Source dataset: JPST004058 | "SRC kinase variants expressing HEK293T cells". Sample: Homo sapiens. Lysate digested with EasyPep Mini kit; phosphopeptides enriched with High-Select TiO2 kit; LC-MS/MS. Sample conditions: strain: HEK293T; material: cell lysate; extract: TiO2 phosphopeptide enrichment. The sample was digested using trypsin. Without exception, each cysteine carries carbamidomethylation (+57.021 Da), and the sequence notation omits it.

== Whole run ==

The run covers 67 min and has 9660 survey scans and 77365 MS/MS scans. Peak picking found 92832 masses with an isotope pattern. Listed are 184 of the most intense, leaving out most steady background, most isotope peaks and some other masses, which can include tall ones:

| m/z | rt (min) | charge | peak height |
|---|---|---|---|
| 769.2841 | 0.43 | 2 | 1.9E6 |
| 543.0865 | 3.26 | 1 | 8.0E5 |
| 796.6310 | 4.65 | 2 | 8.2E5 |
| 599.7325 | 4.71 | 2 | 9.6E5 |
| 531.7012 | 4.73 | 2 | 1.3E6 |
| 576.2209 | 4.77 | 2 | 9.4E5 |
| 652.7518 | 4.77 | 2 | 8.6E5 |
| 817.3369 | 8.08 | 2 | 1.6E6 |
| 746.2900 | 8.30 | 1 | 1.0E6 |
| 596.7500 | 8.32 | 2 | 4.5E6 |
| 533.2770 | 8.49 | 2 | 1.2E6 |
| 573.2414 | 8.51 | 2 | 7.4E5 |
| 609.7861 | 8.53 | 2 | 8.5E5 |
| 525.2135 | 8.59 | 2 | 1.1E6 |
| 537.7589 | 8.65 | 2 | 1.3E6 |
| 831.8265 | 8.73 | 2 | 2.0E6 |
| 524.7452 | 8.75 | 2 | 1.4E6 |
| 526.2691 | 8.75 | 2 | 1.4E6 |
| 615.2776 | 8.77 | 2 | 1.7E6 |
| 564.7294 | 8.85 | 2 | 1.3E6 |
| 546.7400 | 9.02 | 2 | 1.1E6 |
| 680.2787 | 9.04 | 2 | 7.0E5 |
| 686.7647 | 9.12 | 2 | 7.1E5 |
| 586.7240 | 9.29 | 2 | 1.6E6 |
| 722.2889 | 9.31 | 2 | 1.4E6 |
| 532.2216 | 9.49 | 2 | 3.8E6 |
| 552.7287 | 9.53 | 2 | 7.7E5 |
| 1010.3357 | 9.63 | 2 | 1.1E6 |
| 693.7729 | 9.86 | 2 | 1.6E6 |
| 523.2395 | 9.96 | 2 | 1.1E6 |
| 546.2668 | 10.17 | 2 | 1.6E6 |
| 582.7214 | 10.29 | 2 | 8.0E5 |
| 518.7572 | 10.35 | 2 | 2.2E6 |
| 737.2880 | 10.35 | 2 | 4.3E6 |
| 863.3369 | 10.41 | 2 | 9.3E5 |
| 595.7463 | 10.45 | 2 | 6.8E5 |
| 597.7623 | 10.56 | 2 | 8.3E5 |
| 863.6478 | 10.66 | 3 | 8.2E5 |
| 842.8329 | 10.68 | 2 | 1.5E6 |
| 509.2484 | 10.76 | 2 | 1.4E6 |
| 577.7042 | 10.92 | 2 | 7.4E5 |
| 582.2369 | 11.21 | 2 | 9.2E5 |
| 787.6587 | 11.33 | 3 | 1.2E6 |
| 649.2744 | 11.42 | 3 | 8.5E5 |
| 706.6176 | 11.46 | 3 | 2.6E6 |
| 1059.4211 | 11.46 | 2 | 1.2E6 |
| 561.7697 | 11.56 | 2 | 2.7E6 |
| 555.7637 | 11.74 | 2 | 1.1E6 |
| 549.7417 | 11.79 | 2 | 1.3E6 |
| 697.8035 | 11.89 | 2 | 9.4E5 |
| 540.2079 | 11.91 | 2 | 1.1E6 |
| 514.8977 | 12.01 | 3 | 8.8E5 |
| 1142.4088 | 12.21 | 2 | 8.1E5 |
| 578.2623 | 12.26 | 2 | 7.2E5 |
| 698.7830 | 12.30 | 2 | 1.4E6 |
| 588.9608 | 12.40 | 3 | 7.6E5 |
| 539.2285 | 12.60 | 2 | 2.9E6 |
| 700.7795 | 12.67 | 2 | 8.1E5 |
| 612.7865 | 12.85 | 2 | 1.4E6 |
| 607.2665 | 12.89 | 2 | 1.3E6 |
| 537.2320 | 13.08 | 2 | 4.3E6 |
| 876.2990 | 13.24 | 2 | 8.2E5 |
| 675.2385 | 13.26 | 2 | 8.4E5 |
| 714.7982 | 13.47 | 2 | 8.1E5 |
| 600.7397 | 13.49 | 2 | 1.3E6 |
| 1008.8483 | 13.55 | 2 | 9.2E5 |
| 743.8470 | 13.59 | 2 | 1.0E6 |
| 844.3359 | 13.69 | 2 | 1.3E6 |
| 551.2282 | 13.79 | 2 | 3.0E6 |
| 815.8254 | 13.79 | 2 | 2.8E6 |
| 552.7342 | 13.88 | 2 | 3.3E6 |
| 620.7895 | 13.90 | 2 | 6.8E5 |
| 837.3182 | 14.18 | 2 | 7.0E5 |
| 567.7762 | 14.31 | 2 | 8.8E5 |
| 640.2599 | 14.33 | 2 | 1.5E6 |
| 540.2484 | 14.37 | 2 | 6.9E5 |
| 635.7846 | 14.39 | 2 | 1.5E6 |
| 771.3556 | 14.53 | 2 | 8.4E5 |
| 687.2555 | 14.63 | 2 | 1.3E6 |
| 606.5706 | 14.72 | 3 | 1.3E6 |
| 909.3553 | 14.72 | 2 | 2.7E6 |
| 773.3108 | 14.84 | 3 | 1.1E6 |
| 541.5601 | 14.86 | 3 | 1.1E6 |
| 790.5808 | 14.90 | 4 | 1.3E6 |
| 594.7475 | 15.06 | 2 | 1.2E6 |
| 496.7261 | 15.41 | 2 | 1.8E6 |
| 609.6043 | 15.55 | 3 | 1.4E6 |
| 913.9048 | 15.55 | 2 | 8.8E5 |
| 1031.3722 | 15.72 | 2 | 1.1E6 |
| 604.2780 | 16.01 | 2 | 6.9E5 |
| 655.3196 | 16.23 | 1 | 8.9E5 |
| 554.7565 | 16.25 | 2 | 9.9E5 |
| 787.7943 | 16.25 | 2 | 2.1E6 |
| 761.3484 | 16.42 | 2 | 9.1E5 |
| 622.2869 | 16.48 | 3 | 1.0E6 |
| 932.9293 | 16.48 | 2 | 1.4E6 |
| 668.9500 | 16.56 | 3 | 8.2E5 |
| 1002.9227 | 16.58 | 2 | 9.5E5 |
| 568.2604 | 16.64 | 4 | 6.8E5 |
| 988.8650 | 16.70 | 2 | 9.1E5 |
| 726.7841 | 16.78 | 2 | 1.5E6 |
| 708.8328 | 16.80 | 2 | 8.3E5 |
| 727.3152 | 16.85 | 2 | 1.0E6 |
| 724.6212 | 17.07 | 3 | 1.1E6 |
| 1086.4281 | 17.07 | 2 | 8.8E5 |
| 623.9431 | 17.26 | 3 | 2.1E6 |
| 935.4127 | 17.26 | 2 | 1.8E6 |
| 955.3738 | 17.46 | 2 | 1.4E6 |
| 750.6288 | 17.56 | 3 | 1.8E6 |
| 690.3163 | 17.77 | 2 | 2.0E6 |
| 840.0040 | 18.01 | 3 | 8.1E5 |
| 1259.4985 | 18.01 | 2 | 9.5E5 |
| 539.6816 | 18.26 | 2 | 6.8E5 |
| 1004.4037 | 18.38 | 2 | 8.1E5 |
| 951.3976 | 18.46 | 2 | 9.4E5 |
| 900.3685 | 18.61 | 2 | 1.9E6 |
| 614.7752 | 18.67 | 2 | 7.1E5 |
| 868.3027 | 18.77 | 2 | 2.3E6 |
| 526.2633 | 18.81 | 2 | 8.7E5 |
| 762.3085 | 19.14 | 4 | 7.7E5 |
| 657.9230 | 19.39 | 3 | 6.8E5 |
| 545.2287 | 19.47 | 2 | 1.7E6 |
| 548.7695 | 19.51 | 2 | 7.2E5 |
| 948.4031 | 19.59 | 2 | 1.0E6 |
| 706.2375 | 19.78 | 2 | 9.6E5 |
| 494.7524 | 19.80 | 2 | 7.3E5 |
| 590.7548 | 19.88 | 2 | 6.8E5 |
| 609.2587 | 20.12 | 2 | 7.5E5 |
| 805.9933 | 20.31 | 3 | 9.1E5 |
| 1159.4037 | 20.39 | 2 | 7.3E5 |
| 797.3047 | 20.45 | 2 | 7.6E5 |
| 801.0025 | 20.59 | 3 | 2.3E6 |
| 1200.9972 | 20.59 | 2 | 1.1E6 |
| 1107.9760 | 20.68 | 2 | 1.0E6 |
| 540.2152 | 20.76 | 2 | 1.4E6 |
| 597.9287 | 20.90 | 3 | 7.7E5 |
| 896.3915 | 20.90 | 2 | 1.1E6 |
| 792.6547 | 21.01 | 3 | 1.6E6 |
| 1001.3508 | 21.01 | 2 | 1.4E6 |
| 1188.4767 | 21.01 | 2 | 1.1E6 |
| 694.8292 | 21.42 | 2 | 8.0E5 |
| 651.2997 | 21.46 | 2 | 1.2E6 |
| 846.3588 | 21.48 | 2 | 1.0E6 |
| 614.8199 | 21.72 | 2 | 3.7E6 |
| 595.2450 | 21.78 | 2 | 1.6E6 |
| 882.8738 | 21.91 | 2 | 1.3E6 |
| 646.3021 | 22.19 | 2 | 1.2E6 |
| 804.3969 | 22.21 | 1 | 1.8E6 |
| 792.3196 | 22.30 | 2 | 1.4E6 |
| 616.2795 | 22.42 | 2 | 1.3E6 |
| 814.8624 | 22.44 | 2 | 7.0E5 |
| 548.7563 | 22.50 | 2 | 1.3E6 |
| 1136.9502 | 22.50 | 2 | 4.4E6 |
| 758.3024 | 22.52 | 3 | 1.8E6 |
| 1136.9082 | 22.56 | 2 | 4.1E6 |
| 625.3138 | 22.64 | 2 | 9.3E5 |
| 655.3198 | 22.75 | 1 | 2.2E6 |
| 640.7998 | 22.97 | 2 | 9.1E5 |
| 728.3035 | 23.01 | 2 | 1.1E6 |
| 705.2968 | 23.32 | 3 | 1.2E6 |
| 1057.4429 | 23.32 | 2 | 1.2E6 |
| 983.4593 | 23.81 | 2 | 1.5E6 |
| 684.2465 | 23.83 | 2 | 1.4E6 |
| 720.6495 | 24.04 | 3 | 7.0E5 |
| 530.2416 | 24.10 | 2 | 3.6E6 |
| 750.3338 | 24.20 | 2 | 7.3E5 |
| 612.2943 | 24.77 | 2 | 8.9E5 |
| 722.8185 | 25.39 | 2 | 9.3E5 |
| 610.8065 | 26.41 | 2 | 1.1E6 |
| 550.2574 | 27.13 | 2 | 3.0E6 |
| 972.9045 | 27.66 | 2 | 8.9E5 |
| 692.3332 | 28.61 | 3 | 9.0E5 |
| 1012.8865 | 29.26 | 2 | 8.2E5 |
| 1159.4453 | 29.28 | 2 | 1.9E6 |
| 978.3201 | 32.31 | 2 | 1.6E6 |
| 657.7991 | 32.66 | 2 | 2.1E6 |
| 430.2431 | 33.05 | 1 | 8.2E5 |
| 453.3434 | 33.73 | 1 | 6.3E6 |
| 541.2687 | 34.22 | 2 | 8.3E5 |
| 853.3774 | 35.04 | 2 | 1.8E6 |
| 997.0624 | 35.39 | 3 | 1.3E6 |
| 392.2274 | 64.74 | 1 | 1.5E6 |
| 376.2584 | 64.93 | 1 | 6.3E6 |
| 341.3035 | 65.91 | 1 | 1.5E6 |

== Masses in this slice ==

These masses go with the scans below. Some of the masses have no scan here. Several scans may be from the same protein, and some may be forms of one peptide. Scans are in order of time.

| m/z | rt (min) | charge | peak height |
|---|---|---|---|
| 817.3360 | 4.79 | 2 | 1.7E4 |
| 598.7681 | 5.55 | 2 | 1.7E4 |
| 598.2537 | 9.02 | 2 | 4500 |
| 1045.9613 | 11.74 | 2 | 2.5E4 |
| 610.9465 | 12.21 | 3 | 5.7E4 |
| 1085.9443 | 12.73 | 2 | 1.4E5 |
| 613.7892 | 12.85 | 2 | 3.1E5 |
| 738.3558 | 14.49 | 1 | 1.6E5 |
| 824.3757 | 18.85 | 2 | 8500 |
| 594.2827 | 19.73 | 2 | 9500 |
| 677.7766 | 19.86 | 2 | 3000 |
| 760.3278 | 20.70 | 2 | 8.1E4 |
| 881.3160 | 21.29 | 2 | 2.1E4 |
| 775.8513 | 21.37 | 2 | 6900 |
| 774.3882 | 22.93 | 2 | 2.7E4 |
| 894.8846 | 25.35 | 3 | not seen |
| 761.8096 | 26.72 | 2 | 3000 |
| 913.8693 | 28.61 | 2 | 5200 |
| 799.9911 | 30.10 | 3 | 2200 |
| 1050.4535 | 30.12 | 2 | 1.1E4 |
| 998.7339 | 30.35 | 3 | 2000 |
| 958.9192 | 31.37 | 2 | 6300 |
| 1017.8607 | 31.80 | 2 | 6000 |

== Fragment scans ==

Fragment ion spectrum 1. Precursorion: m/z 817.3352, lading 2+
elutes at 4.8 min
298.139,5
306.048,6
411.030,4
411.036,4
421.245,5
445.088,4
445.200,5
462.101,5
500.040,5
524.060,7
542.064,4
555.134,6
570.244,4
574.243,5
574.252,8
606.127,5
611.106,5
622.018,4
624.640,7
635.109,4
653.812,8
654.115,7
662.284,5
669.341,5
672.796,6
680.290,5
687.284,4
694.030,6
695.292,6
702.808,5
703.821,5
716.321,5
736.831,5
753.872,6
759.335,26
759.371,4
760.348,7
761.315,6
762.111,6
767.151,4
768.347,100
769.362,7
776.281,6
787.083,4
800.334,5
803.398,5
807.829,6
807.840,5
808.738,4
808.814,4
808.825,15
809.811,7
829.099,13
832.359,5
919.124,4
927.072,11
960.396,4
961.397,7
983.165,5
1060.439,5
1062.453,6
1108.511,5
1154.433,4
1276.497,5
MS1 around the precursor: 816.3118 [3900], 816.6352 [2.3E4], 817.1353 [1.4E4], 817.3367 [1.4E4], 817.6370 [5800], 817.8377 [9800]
Fragment matches: 1060.439 = y9; 1276.497 = y11 +SE; 702.808 = y12 2+ +K; 445.200 = b4; 574.243 = b5 +E; 960.396 = b8 +EEQ; 653.812 = y12-H3PO4 2+; 695.292 = b13-H3PO4 2+; 768.347 = p-H3PO4 2+; 808.825 = p-NH3 2+
ID: NDKSEEEQSSSS[+79.9663]VK
Estimated confidence: very low
Competing matches: NDKSEEEQSS[+79.9663]SSVK (very low); NDKSEEEQS[+79.9663]SSSVK (very low); NDKSEEEQSSS[+79.9663]SVK (very low)
Localization is not certain.

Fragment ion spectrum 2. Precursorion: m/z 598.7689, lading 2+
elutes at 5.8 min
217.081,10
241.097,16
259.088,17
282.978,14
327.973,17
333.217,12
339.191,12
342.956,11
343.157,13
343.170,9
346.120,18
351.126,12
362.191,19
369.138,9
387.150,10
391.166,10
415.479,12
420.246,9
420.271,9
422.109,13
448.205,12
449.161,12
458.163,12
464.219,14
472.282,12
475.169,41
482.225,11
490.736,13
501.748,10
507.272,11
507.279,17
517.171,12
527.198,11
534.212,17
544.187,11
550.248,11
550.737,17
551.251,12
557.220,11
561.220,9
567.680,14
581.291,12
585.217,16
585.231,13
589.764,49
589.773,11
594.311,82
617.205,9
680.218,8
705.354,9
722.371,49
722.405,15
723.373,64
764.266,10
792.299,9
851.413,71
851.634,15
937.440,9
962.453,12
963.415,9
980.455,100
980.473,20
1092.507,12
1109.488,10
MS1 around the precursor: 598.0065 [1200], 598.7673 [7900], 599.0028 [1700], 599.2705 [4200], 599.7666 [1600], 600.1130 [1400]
Fragment matches: 333.217 = y3 +SVK; 420.246 = y4 +S; 507.279 = y5 +S; 594.311 = y6 +S; 722.371 = y7 +Q; 851.413 = y8 +E; 980.455 = y9 +E; 490.736 = y9 2+; 217.081 = b2 +SE; 475.169 = b4 +EE; 962.453 = y9-H2O; 585.217 = b5-H2O; 589.764 = p-H2O 2+; 387.150 = int(EEQ)
ID: SEEEQSSSSVK
Estimated confidence: very high

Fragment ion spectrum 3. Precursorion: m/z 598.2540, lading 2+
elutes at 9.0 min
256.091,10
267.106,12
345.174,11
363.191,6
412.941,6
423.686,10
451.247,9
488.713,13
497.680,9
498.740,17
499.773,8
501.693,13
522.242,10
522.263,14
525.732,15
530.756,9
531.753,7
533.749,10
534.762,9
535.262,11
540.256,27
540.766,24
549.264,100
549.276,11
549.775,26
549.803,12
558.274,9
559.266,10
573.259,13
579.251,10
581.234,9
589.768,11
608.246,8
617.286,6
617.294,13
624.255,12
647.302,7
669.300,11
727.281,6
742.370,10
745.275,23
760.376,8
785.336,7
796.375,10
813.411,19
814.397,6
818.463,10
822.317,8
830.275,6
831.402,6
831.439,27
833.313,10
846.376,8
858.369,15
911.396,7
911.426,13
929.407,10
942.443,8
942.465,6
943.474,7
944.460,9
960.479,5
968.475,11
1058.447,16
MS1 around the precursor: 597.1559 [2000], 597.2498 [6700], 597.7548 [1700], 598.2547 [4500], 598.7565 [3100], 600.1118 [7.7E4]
Fragment matches: 363.191 = y3 +ESK; 745.275 = y6 +S[+79.9663]SQ; 858.369 = y7 +I; 929.407 = y8 +A; 1058.447 = y9 +E; 267.106 = b2 +HE; 833.313 = b7; 345.174 = y3-H2O; 647.302 = y6-H3PO4; 727.281 = y6-H2O; 760.376 = y7-H3PO4; 831.439 = y8-H3PO4; 911.396 = y8-H2O; 960.479 = y9-H3PO4; 549.264 = p-H3PO4 2+
ID: HEAIS[+79.9663]SQESK
Estimated confidence: low
Competing matches: HEAISS[+79.9663]QESK (very low); HEAISSQES[+79.9663]K (very low)
Localization is not certain.

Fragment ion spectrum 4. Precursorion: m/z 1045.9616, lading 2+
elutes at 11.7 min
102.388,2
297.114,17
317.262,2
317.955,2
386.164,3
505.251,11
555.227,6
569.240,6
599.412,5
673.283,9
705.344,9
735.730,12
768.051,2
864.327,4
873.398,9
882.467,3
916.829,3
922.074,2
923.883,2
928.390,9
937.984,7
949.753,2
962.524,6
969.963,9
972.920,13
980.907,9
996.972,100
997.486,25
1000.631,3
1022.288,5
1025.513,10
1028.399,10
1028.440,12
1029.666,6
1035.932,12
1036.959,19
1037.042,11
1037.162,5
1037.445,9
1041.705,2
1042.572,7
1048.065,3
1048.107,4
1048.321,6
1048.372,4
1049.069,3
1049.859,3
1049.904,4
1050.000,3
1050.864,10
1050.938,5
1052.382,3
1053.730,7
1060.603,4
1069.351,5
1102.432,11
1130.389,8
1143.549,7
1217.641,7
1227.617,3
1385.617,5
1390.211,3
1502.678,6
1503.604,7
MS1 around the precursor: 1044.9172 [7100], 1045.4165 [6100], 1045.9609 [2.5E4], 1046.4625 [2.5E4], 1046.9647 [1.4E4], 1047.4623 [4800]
Fragment matches: 705.344 = y6; 1060.603 = y9 +VKK; 1227.617 = y10 +S[+79.9663]; 873.398 = y15 2+; 864.327 = b8; 1130.389 = b10 +S[+79.9663]V; 972.920 = b17 2+; 996.972 = p-H3PO4 2+; 1036.959 = p-H2O 2+; 1037.445 = p-NH3 2+
ID: SEEEQSSSS[+79.9663]VKKDETNVK
Estimated confidence: moderate
Competing matches: S[+79.9663]EEEQSSSSVKKDETNVK (very low); SEEEQSS[+79.9663]SSVKKDETNVK (very low); SEEEQS[+79.9663]SSSVKKDETNVK (very low)
Localization is not certain.

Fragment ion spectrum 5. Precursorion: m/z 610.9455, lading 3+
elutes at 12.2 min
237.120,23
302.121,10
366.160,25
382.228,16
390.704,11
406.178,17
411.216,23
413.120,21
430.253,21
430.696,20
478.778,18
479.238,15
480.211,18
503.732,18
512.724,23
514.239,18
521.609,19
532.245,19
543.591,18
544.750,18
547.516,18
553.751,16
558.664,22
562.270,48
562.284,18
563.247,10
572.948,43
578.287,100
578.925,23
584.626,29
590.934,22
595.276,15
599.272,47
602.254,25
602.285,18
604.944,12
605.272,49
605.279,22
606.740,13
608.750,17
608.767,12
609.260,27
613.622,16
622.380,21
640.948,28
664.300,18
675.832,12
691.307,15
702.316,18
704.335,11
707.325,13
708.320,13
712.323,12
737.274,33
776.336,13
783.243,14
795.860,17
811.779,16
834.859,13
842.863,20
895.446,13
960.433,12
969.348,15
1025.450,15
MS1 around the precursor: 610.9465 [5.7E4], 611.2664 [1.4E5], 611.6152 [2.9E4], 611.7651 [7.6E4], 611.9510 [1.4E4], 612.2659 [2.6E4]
Fragment matches: 707.325 = y6; 602.254 = y10 2+; 842.863 = b14 2+; 382.228 = b3-H2O; 553.751 = b9-H2O 2+; 712.323 = b12-H2O 2+; 776.336 = b13-H2O 2+; 578.287 = p-H3PO4 3+; 604.944 = p-H2O 3+; 605.272 = p-NH3 3+; 605.279 = p-H2O 3+ iso1
ID: RRSEVVES[+79.9663]TTESQDK
Estimated confidence: very low
Competing matches: RRS[+79.9663]EVVESTTESQDK (very low); RRSEVVEST[+79.9663]TESQDK (very low)
Localization is not certain.

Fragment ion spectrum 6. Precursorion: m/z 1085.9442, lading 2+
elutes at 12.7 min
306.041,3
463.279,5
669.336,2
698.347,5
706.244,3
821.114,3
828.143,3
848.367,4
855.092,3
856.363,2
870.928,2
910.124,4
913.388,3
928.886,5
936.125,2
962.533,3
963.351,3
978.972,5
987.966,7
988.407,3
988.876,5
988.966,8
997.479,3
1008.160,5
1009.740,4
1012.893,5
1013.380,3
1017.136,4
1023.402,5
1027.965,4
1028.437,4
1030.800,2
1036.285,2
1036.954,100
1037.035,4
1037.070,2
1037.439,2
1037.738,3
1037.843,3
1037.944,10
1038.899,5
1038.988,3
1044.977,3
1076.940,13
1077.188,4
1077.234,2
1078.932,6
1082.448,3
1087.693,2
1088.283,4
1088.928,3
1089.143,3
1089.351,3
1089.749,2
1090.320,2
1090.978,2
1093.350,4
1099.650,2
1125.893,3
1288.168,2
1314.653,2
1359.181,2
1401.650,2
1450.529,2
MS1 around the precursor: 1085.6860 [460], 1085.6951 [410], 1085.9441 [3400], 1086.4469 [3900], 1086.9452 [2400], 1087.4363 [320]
Fragment matches: 913.388 = y7; 1314.653 = y11; 1401.650 = y12 +S; 963.351 = b16 2+; 1012.893 = b17 2+ +V; 1036.954 = p-H3PO4 2+; 1076.940 = p-H2O 2+
ID: S[+79.9663]EEEQSSSSVKKDET[+79.9663]NVK
Estimated confidence: low
Competing matches: S[+79.9663]EEEQSSSS[+79.9663]VKKDETNVK (very low); SEEEQS[+79.9663]SSSVKKDET[+79.9663]NVK (very low); S[+79.9663]EEEQSSS[+79.9663]SVKKDETNVK (very low)
Localization is not certain.

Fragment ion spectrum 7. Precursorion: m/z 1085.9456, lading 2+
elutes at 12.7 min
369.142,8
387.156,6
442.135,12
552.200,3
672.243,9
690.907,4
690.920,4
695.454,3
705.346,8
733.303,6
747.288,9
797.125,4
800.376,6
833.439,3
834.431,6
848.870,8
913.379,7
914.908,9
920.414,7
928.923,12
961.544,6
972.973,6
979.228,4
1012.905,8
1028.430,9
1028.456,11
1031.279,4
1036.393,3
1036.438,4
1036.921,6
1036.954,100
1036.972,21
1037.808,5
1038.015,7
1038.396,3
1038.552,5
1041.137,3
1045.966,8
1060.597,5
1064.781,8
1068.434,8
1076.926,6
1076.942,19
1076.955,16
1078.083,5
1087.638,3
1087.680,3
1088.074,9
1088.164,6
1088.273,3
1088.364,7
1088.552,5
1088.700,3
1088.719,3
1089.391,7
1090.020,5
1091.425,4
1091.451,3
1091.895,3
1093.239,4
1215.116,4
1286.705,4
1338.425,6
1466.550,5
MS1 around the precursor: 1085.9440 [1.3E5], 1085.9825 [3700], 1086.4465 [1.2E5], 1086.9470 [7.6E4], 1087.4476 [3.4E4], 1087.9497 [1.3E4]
Fragment matches: 705.346 = y6; 833.439 = y7 +K; 961.544 = y8 +K; 1060.597 = y9 +V; 848.870 = y14 2+; 913.379 = y15 2+ +E; 1338.425 = b11; 1466.550 = b12 +K; 1012.905 = b17 2+; 928.923 = y16-H3PO4 2+; 672.243 = b6-H3PO4; 1036.954 = p-H3PO4 2+; 1076.942 = p-H2O 2+
ID: SEEEQS[+79.9663]SSS[+79.9663]VKKDETNVK
Estimated confidence: very low
Competing matches: SEEEQS[+79.9663]S[+79.9663]SSVKKDETNVK (very low); SEEEQS[+79.9663]SS[+79.9663]SVKKDETNVK (very low); SEEEQSSS[+79.9663]S[+79.9663]VKKDETNVK (very low)
Localization is not certain.

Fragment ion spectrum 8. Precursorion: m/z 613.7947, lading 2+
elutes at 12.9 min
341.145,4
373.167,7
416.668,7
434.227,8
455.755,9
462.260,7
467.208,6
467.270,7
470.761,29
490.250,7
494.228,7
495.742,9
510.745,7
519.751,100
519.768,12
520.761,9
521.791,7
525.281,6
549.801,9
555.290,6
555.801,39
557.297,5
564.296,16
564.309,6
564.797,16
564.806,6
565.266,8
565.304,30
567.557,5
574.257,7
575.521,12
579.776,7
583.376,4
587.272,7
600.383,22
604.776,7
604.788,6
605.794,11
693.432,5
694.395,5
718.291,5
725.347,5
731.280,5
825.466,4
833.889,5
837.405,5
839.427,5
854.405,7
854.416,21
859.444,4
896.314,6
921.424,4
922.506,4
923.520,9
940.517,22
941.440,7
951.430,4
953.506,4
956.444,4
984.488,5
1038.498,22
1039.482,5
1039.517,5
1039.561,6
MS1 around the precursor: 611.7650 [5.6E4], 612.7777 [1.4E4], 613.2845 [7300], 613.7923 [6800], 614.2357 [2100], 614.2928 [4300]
Fragment matches: 600.383 = y5; 854.416 = y7 +SS[+79.9663]; 941.440 = y8 +S; 1038.498 = y9 +P; 519.751 = y9 2+; 373.167 = b4; 940.517 = y9-H3PO4; 470.761 = y9-H3PO4 2+; 510.745 = y9-H2O 2+; 564.806 = p-H3PO4 2+; 604.788 = p-H2O 2+
ID: STPSSS[+79.9663]PSLRK
Estimated confidence: moderate
Competing matches: STPSS[+79.9663]SPSLRK (very low)
Localization is not certain.

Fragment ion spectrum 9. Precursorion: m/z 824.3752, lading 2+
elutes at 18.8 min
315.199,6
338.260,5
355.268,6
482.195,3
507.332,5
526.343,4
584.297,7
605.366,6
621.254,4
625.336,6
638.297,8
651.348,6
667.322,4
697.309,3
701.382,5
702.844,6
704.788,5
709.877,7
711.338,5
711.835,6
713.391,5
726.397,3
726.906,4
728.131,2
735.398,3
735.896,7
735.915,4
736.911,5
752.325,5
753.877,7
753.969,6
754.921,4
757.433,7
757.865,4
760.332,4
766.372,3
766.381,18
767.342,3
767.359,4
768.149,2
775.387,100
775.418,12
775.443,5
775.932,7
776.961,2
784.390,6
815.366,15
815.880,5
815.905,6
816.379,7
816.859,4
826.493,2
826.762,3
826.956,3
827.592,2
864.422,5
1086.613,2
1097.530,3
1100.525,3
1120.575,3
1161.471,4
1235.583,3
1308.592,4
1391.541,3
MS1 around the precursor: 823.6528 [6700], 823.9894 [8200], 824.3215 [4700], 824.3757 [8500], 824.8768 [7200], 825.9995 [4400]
Fragment matches: 315.199 = y3 +PAK; 482.195 = y4 +S[+79.9663]; 638.297 = y5 +R; 767.342 = y6 +E; 760.332 = y12 2+; 355.268 = b3 +KLI; 1308.592 = y11-H3PO4; 711.338 = y12-H3PO4 2+; 1235.583 = b10-H3PO4; 775.387 = p-H3PO4 2+; 815.366 = p-H2O 2+; 711.835 = y12-H3PO4 2+ iso1
ID: KLITS[+79.9663]EEERS[+79.9663]PAK
Estimated confidence: low
Competing matches: KLIT[+79.9663]SEEERS[+79.9663]PAK (low)
Localization is not certain.

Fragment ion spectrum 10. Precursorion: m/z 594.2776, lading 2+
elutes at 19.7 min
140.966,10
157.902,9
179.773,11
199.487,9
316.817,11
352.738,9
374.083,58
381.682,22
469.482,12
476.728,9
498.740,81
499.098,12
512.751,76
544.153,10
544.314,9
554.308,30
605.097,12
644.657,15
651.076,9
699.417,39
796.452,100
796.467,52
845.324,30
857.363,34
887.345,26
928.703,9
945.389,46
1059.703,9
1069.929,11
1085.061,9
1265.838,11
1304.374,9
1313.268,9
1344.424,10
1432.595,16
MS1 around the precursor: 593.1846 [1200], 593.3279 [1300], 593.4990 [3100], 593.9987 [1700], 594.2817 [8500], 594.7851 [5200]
Fragment matches: 699.417 = y6; 796.452 = y7 +P; 845.324 = b7; 374.083 = b3-H2O
ID: S[+79.9663]HSPIQDVPK
Estimated confidence: moderate
Competing matches: SHS[+79.9663]PIQDVPK (very low)
Localization is not certain.

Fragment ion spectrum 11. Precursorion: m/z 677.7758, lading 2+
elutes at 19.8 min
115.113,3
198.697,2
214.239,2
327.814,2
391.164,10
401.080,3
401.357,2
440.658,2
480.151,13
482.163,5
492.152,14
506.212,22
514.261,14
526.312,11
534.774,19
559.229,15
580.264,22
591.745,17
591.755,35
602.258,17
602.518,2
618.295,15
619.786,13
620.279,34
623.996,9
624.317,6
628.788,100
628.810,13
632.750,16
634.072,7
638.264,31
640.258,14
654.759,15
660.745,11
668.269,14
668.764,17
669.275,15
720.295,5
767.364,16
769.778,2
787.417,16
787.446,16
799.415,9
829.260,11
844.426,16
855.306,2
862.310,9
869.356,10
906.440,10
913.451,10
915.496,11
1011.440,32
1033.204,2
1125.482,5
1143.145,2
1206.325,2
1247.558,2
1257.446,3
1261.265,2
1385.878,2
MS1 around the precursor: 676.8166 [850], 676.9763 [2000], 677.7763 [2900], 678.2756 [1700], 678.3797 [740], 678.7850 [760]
Fragment matches: 787.417 = y6; 1011.440 = y8 +S[+79.9663]G; 1125.482 = y9 +N; 591.755 = y10 2+ +G; 829.260 = b8; 913.451 = y8-H3PO4; 514.261 = y9-H3PO4 2+; 640.258 = y11-H2O 2+; 628.788 = p-H3PO4 2+; 669.275 = p-NH3 2+; 391.164 = int(FNE)
ID: GDGNS[+79.9663]GFNEHLK
Estimated confidence: very high

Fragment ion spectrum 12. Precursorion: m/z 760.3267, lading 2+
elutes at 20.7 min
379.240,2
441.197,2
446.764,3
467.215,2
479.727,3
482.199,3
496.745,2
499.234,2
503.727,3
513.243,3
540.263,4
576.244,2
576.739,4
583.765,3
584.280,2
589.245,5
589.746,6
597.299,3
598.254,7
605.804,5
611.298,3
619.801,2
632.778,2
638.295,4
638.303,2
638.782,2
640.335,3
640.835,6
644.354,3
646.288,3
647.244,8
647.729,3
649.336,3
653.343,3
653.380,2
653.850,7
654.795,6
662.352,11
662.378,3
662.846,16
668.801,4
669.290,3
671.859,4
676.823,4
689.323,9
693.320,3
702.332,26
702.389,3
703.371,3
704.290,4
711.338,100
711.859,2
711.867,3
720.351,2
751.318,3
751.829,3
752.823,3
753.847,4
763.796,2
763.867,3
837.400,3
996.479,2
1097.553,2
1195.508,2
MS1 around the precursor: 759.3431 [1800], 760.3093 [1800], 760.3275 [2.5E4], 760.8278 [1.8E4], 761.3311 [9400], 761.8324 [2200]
Fragment matches: 482.199 = y4; 638.303 = y5 +R; 647.244 = y10 2+; 1195.508 = y10-H3PO4; 598.254 = y10-H3PO4 2+; 654.795 = y11-H3PO4 2+; 638.295 = b11-H3PO4 2+; 711.338 = p-H3PO4 2+; 751.318 = p-H2O 2+
ID: LITS[+79.9663]EEERS[+79.9663]PAK
Estimated confidence: low
Competing matches: LIT[+79.9663]SEEERS[+79.9663]PAK (very low)
Localization is not certain.

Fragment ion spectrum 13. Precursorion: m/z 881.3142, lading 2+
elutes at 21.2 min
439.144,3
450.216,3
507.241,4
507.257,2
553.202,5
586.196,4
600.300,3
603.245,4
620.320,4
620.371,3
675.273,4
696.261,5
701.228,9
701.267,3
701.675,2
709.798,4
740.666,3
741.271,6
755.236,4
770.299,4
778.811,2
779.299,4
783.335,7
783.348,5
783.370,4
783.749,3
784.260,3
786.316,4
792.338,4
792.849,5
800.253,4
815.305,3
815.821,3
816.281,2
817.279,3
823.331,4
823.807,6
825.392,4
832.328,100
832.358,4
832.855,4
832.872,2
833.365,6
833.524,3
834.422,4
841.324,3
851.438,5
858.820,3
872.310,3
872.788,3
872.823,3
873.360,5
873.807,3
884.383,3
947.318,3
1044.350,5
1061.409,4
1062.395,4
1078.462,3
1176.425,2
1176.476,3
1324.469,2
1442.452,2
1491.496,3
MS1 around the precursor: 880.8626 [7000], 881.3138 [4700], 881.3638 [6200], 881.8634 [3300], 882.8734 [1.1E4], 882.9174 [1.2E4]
Fragment matches: 450.216 = y4; 507.241 = y5 +G; 620.320 = y6 +L; 1061.409 = y9 +NCS[+79.9663]; 1176.425 = y10 +D; 586.196 = b4; 701.228 = b5 +D; 770.299 = y7-NH3; 1044.350 = y9-NH3; 1078.462 = y10-H3PO4; 603.245 = b5-H3PO4; 832.328 = p-H3PO4 2+; 872.310 = p-H2O 2+; 872.788 = p-NH3 2+
ID: RDS[+79.9663]FDNCS[+79.9663]LGESSK
Estimated confidence: high

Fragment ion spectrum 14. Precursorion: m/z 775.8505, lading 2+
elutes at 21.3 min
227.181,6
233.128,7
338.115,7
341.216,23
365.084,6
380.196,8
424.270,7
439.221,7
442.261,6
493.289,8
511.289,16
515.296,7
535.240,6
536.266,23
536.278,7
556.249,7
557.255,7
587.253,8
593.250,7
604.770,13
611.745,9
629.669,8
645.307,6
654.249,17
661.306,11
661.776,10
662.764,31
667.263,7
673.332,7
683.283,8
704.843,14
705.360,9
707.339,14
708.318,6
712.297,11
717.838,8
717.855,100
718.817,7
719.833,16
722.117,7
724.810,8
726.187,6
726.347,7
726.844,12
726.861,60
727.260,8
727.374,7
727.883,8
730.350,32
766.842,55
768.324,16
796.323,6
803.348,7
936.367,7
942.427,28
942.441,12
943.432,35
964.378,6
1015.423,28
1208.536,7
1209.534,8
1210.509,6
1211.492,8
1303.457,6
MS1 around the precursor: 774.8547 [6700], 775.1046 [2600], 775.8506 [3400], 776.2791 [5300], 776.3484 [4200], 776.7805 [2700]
Fragment matches: 439.221 = y3 +YEK; 536.266 = y4 +P; 673.332 = y5 +H; 730.350 = y6 +G; 942.427 = y8 +PD; 662.764 = y11 2+ +NTS[+79.9663]; 341.216 = b3 +ILN; 442.261 = b4 +T; 1015.423 = b9; 654.249 = y11-NH3 2+; 511.289 = b5-H3PO4; 803.348 = b7-H2O; 726.861 = p-H3PO4 2+; 766.842 = p-H2O 2+
ID: ILNTS[+79.9663]PDGHPYEK
Estimated confidence: high

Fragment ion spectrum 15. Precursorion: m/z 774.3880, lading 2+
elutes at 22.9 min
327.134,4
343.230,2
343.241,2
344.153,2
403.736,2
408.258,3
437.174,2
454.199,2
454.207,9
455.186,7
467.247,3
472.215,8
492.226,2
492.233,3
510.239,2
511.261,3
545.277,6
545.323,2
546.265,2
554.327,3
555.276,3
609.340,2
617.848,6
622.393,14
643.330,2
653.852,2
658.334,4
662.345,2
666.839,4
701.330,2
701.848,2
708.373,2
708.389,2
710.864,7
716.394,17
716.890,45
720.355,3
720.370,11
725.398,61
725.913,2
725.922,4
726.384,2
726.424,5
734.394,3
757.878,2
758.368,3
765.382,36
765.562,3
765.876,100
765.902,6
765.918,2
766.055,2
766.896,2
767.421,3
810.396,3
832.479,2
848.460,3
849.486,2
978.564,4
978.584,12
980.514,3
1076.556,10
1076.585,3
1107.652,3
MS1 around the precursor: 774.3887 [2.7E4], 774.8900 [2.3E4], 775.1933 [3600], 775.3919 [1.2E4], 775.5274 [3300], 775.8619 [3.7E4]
Fragment matches: 343.230 = y3 +PVK; 510.239 = y4 +S[+79.9663]; 720.370 = y6 +PI; 848.460 = y7 +K; 1076.556 = y9 +PM; 666.839 = y11 2+ +QQ; 344.153 = b3 +QSQ; 472.215 = b4 +Q; 701.330 = b12 2+; 492.226 = y4-H2O; 622.393 = y6-H3PO4; 978.584 = y9-H3PO4; 617.848 = y11-H3PO4 2+; 658.334 = y11-NH3 2+; 701.848 = y12-NH3 2+; 327.134 = b3-NH3; 454.207 = b4-H2O; 455.186 = b4-NH3; 810.396 = b7-H2O; 511.261 = b9-NH3 2+; 725.398 = p-H3PO4 2+; 765.382 = p-H2O 2+; 765.876 = p-NH3 2+
ID: QSQQPMKPIS[+79.9663]PVK
Estimated confidence: very high

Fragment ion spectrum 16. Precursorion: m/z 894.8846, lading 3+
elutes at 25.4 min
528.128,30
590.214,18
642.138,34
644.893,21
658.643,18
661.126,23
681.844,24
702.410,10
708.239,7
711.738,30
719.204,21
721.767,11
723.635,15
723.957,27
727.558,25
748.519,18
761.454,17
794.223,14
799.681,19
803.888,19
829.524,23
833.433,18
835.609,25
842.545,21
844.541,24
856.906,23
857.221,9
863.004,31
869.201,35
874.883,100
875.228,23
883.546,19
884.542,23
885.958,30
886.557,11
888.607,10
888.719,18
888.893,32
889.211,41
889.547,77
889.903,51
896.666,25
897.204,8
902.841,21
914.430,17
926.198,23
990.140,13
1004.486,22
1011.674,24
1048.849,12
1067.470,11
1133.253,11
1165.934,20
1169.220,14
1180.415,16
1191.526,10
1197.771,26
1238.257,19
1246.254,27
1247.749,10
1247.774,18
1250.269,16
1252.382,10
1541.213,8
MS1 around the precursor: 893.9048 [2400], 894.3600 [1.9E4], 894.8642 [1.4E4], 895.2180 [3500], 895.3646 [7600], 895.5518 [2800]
Fragment matches: nothing assigned
ID: unassigned

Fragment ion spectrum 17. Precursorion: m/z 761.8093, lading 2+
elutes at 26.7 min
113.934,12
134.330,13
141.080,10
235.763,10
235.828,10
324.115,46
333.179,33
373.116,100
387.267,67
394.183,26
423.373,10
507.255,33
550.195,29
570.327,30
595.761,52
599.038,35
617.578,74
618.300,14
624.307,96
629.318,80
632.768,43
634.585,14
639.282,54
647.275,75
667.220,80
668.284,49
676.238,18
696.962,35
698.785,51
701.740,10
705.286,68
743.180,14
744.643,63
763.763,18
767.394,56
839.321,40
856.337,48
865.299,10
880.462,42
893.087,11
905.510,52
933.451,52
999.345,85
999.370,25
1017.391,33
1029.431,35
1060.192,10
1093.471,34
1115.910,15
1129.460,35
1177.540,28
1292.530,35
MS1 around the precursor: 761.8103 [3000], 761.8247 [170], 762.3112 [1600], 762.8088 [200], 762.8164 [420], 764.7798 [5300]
Fragment matches: 333.179 = y3 +EGK; 856.337 = y7; 1129.460 = y9 +LC; 1292.530 = y10 +Y; 507.255 = b4; 629.318 = y6-H3PO4; 839.321 = y7-NH3; 999.345 = y8-NH3
ID: TEYLCENS[+79.9663]LEGK
Estimated confidence: high
Competing matches: TEY[+79.9663]LCENSLEGK (very low)
Localization is not certain.

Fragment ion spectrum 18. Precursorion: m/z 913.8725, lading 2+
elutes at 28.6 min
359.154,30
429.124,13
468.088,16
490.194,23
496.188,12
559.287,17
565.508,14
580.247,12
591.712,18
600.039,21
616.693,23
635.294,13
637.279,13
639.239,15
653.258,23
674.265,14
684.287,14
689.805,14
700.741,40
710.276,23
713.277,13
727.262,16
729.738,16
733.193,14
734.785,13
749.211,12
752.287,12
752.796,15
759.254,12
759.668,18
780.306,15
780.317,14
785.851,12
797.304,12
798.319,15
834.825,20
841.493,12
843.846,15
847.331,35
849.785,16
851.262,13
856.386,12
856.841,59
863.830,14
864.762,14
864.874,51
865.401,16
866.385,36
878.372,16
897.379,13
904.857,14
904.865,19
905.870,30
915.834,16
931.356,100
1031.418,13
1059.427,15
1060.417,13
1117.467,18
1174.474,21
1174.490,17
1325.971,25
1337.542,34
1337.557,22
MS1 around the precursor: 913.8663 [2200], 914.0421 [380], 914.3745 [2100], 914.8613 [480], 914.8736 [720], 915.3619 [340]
Fragment matches: 931.356 = y8; 1117.467 = y10 +SV; 1174.474 = y11 +G; 1337.542 = y12 +Y; 734.785 = y13 2+ +M; 834.825 = y15 2+ +AE; 359.154 = b4; 490.194 = b5 +M; 653.258 = b6 +Y; 710.276 = b7 +G; 797.304 = b8 +S; 785.851 = y15-H3PO4 2+; 878.372 = b9-H2O; 847.331 = b16-H2O 2+; 864.874 = p-H3PO4 2+; 904.865 = p-H2O 2+
ID: SAAEMYGSVTEHPS[+79.9663]PSP
Estimated confidence: low
Competing matches: SAAEMYGSVTEHPSPS[+79.9663]P (very low)
Localization is not certain.

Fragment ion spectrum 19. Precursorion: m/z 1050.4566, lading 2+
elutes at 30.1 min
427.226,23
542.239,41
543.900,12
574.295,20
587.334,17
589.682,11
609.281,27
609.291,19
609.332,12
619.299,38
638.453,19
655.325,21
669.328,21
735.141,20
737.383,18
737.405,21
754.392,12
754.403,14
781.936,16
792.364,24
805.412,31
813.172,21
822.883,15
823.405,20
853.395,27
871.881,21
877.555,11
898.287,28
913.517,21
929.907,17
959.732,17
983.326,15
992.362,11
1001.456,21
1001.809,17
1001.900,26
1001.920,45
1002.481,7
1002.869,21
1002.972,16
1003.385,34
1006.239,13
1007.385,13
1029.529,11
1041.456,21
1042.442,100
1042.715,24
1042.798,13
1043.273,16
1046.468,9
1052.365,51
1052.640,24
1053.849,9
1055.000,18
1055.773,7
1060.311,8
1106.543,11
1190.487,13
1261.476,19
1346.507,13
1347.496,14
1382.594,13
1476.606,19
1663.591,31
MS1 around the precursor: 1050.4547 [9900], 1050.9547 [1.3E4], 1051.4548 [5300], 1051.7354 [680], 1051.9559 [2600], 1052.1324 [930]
Fragment matches: 792.364 = y7; 1346.507 = y12; 871.881 = y16 2+; 542.239 = b5; 655.325 = b6 +L; 754.403 = b7 +V; 822.883 = y16-H3PO4 2+; 823.405 = b8-H2O; 1001.456 = p-H3PO4 2+; 1041.456 = p-H2O 2+
ID: ELDPSLVSANDS[+79.9663]PSGM[+15.9949]QTR
Estimated confidence: moderate
Competing matches: ELDPSLVS[+79.9663]ANDSPSGM[+15.9949]QTR (very low)
Localization is not certain.

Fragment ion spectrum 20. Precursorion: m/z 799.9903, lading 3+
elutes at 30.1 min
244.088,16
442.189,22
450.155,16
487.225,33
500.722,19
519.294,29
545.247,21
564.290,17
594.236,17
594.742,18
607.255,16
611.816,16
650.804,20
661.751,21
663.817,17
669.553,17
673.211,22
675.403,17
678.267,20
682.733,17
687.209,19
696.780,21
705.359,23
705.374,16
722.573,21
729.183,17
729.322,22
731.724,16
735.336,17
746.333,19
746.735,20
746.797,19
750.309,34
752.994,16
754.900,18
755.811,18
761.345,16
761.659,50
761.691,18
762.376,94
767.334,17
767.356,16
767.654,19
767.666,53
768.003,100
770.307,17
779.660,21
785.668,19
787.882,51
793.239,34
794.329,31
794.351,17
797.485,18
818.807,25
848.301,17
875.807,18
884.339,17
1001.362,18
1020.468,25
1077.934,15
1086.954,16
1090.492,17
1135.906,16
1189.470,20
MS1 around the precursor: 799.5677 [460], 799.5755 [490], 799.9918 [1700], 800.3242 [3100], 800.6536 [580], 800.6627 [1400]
Fragment matches: 519.294 = y4; 705.359 = y6 +GE; 762.376 = y7 +G; 1020.468 = y9 +EE; 594.236 = y10 2+ +S[+79.9663]; 1077.934 = y18 2+; 244.088 = b2 +QD; 818.807 = b13 2+; 875.807 = b15 2+ +GG; 545.247 = y10-H3PO4 2+; 500.722 = b9-H3PO4 2+; 767.334 = p-H3PO4 3+; 794.329 = p-NH3 3+; 594.742 = y10 2+ iso1
ID: QDKPM[+15.9949]DTS[+79.9663]VLS[+79.9663]EEGGEPFQK
Estimated confidence: moderate
Competing matches: QDKPM[+15.9949]DT[+79.9663]SVLS[+79.9663]EEGGEPFQK (very low)
Localization is not certain.

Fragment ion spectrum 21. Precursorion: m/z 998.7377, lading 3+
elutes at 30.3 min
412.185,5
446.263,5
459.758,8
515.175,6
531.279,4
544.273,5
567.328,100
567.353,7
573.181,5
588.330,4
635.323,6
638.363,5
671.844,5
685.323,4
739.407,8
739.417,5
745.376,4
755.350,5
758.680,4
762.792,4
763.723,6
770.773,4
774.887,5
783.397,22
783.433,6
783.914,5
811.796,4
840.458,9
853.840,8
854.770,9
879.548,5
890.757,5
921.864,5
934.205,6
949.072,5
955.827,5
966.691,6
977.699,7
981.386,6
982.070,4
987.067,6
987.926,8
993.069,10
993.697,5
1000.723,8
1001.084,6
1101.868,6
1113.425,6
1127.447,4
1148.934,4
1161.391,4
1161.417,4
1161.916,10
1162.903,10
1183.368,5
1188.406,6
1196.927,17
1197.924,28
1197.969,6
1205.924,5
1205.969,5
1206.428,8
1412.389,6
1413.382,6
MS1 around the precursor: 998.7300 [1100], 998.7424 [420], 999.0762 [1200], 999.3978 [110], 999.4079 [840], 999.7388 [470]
Fragment matches: 567.328 = y5; 638.363 = y6 +A; 739.407 = y7 +T; 840.458 = y8 +T; 635.323 = y13 2+; 783.397 = y16 2+ +PQA; 774.887 = y16-NH3 2+; 412.185 = int(PQAD)
ID: M[+15.9949]CY[+79.9663]QCESEDEPQADGSGLTTAPPTPR via the M+1 peak
Estimated confidence: low
Competing matches: M[+15.9949]CYQCES[+79.9663]EDEPQADGSGLTTAPPTPR via the M+1 peak (very low)
Localization is not certain.

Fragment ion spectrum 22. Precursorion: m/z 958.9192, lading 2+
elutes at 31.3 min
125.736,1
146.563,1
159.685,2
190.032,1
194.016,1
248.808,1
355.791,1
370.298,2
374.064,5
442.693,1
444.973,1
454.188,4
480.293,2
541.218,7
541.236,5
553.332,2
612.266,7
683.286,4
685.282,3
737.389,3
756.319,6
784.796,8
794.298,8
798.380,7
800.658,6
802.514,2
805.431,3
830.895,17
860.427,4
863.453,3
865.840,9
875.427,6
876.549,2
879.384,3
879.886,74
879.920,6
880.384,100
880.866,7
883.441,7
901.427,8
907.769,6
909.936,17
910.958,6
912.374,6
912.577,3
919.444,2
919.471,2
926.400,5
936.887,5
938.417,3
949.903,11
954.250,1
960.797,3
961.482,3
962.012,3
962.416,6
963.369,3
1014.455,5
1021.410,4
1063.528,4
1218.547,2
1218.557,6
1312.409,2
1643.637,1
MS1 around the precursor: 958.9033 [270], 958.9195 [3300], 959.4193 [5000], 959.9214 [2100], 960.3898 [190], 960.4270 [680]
Fragment matches: 737.389 = y7; 1218.547 = y12; 879.886 = y18 2+; 612.266 = b7; 756.319 = b9 +SG; 830.895 = y18-H3PO4 2+; 909.936 = p-H3PO4 2+; 880.384 = y18 2+ iso1
ID: GTPGPDSSGSLGS[+79.9663]GEFTGVK
Estimated confidence: low
Competing matches: GTPGPDSSGS[+79.9663]LGSGEFTGVK (very low); GTPGPDSSGSLGSGEFT[+79.9663]GVK (very low)
Localization is not certain.

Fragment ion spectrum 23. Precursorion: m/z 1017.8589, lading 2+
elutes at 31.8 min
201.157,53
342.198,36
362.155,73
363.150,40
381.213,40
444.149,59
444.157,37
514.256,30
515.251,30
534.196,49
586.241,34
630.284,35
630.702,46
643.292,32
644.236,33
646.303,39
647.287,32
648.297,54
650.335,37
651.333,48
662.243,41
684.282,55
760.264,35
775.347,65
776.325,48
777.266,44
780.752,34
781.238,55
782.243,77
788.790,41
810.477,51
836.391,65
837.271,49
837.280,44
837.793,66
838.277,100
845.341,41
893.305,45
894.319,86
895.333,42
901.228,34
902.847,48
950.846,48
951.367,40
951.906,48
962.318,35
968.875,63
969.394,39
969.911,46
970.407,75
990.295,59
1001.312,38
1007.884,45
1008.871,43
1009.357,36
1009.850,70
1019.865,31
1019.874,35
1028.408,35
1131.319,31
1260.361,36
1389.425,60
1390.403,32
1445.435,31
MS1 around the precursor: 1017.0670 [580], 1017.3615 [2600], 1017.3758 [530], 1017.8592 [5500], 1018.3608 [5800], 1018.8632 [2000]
Fragment matches: 362.155 = y3 +LDD; 647.287 = y6 +GDL; 776.325 = y7 +E; 662.243 = b7; 777.266 = b8 +D; 1445.435 = b14; 644.236 = b7-H2O
ID: MESEGGADDS[+79.9663]AEEGDLLDD
Estimated confidence: high

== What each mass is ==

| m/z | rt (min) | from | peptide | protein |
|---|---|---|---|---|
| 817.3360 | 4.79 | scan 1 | NDKSEEEQSSSS[+79.9663]VK (site uncertain) | HNRNPC |
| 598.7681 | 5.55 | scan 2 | SEEEQSSSSVK | HNRNPC |
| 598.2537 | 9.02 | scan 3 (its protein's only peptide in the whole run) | HEAIS[+79.9663]SQESK (site uncertain) | LRRC42 (rests on one peptide) |
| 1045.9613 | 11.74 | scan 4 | SEEEQSSSS[+79.9663]VKKDETNVK (site uncertain) | HNRNPC |
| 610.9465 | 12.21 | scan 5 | RRSEVVES[+79.9663]TTESQDK (only a guess) | RIF1, if the peptide is right |
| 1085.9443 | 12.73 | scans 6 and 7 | S[+79.9663]EEEQSSSSVKKDET[+79.9663]NVK (only a guess) | HNRNPC, if the peptide is right |
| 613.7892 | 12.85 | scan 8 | STPSSS[+79.9663]PSLRK (site uncertain) | GRAMD1A |
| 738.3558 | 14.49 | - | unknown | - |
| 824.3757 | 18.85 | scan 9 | KLITS[+79.9663]EEERS[+79.9663]PAK (site uncertain) | TP53BP1 |
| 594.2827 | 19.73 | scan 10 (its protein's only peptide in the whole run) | S[+79.9663]HSPIQDVPK (site uncertain) | TRAIP (rests on one peptide) |
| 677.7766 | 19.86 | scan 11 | GDGNS[+79.9663]GFNEHLK | TP53BP1 |
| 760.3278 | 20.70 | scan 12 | LITS[+79.9663]EEERS[+79.9663]PAK (site uncertain) | TP53BP1 |
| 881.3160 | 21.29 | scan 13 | RDS[+79.9663]FDNCS[+79.9663]LGESSK | RIF1 |
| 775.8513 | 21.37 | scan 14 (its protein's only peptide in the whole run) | ILNTS[+79.9663]PDGHPYEK | ZNF239 (rests on one peptide) |
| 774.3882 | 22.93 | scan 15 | QSQQPMKPIS[+79.9663]PVK | TP53BP1 |
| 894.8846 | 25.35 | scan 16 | unknown | - |
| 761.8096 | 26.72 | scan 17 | TEYLCENS[+79.9663]LEGK (site uncertain) | VEZT |
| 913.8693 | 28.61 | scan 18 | SAAEMYGSVTEHPS[+79.9663]PSP (uncertain) | HNRNPC, if the peptide is right |
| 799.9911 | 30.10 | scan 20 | QDKPM[+15.9949]DTS[+79.9663]VLS[+79.9663]EEGGEPFQK (site uncertain) | TP53BP1 |
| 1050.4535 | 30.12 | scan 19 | ELDPSLVSANDS[+79.9663]PSGM[+15.9949]QTR (site uncertain) | RIF1 |
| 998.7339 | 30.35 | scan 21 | M[+15.9949]CY[+79.9663]QCESEDEPQADGSGLTTAPPTPR via the M+1 peak (only a guess) | VEZT, if the peptide is right |
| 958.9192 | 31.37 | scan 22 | GTPGPDSSGSLGS[+79.9663]GEFTGVK (site uncertain) | EPS15L1 |
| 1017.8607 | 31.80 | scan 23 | MESEGGADDS[+79.9663]AEEGDLLDD | HNRNPC |

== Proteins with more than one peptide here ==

- Scans 1, 2, 4 and 23: 4 peptides of Heterogeneous nuclear ribonucleoproteins C1/C2 (HNRNPC, P07910). These scans cover residues 230-269 of its 306 residues. Scans 6, 7 and 18 may belong here too.
- Scans 9, 11, 12, 15 and 20: 5 peptides of TP53-binding protein 1 (TP53BP1, Q12888). These scans cover residues 74-85, 388-407, 1085-1097 and 1669-1681 of its 1972 residues.
- Scans 13 and 19: 2 peptides of Telomere-associated protein RIF1 (RIF1, Q5UIP0). These scans cover residues 1686-1699 and 2150-2168 of its 2472 residues. Scan 5 may belong here too.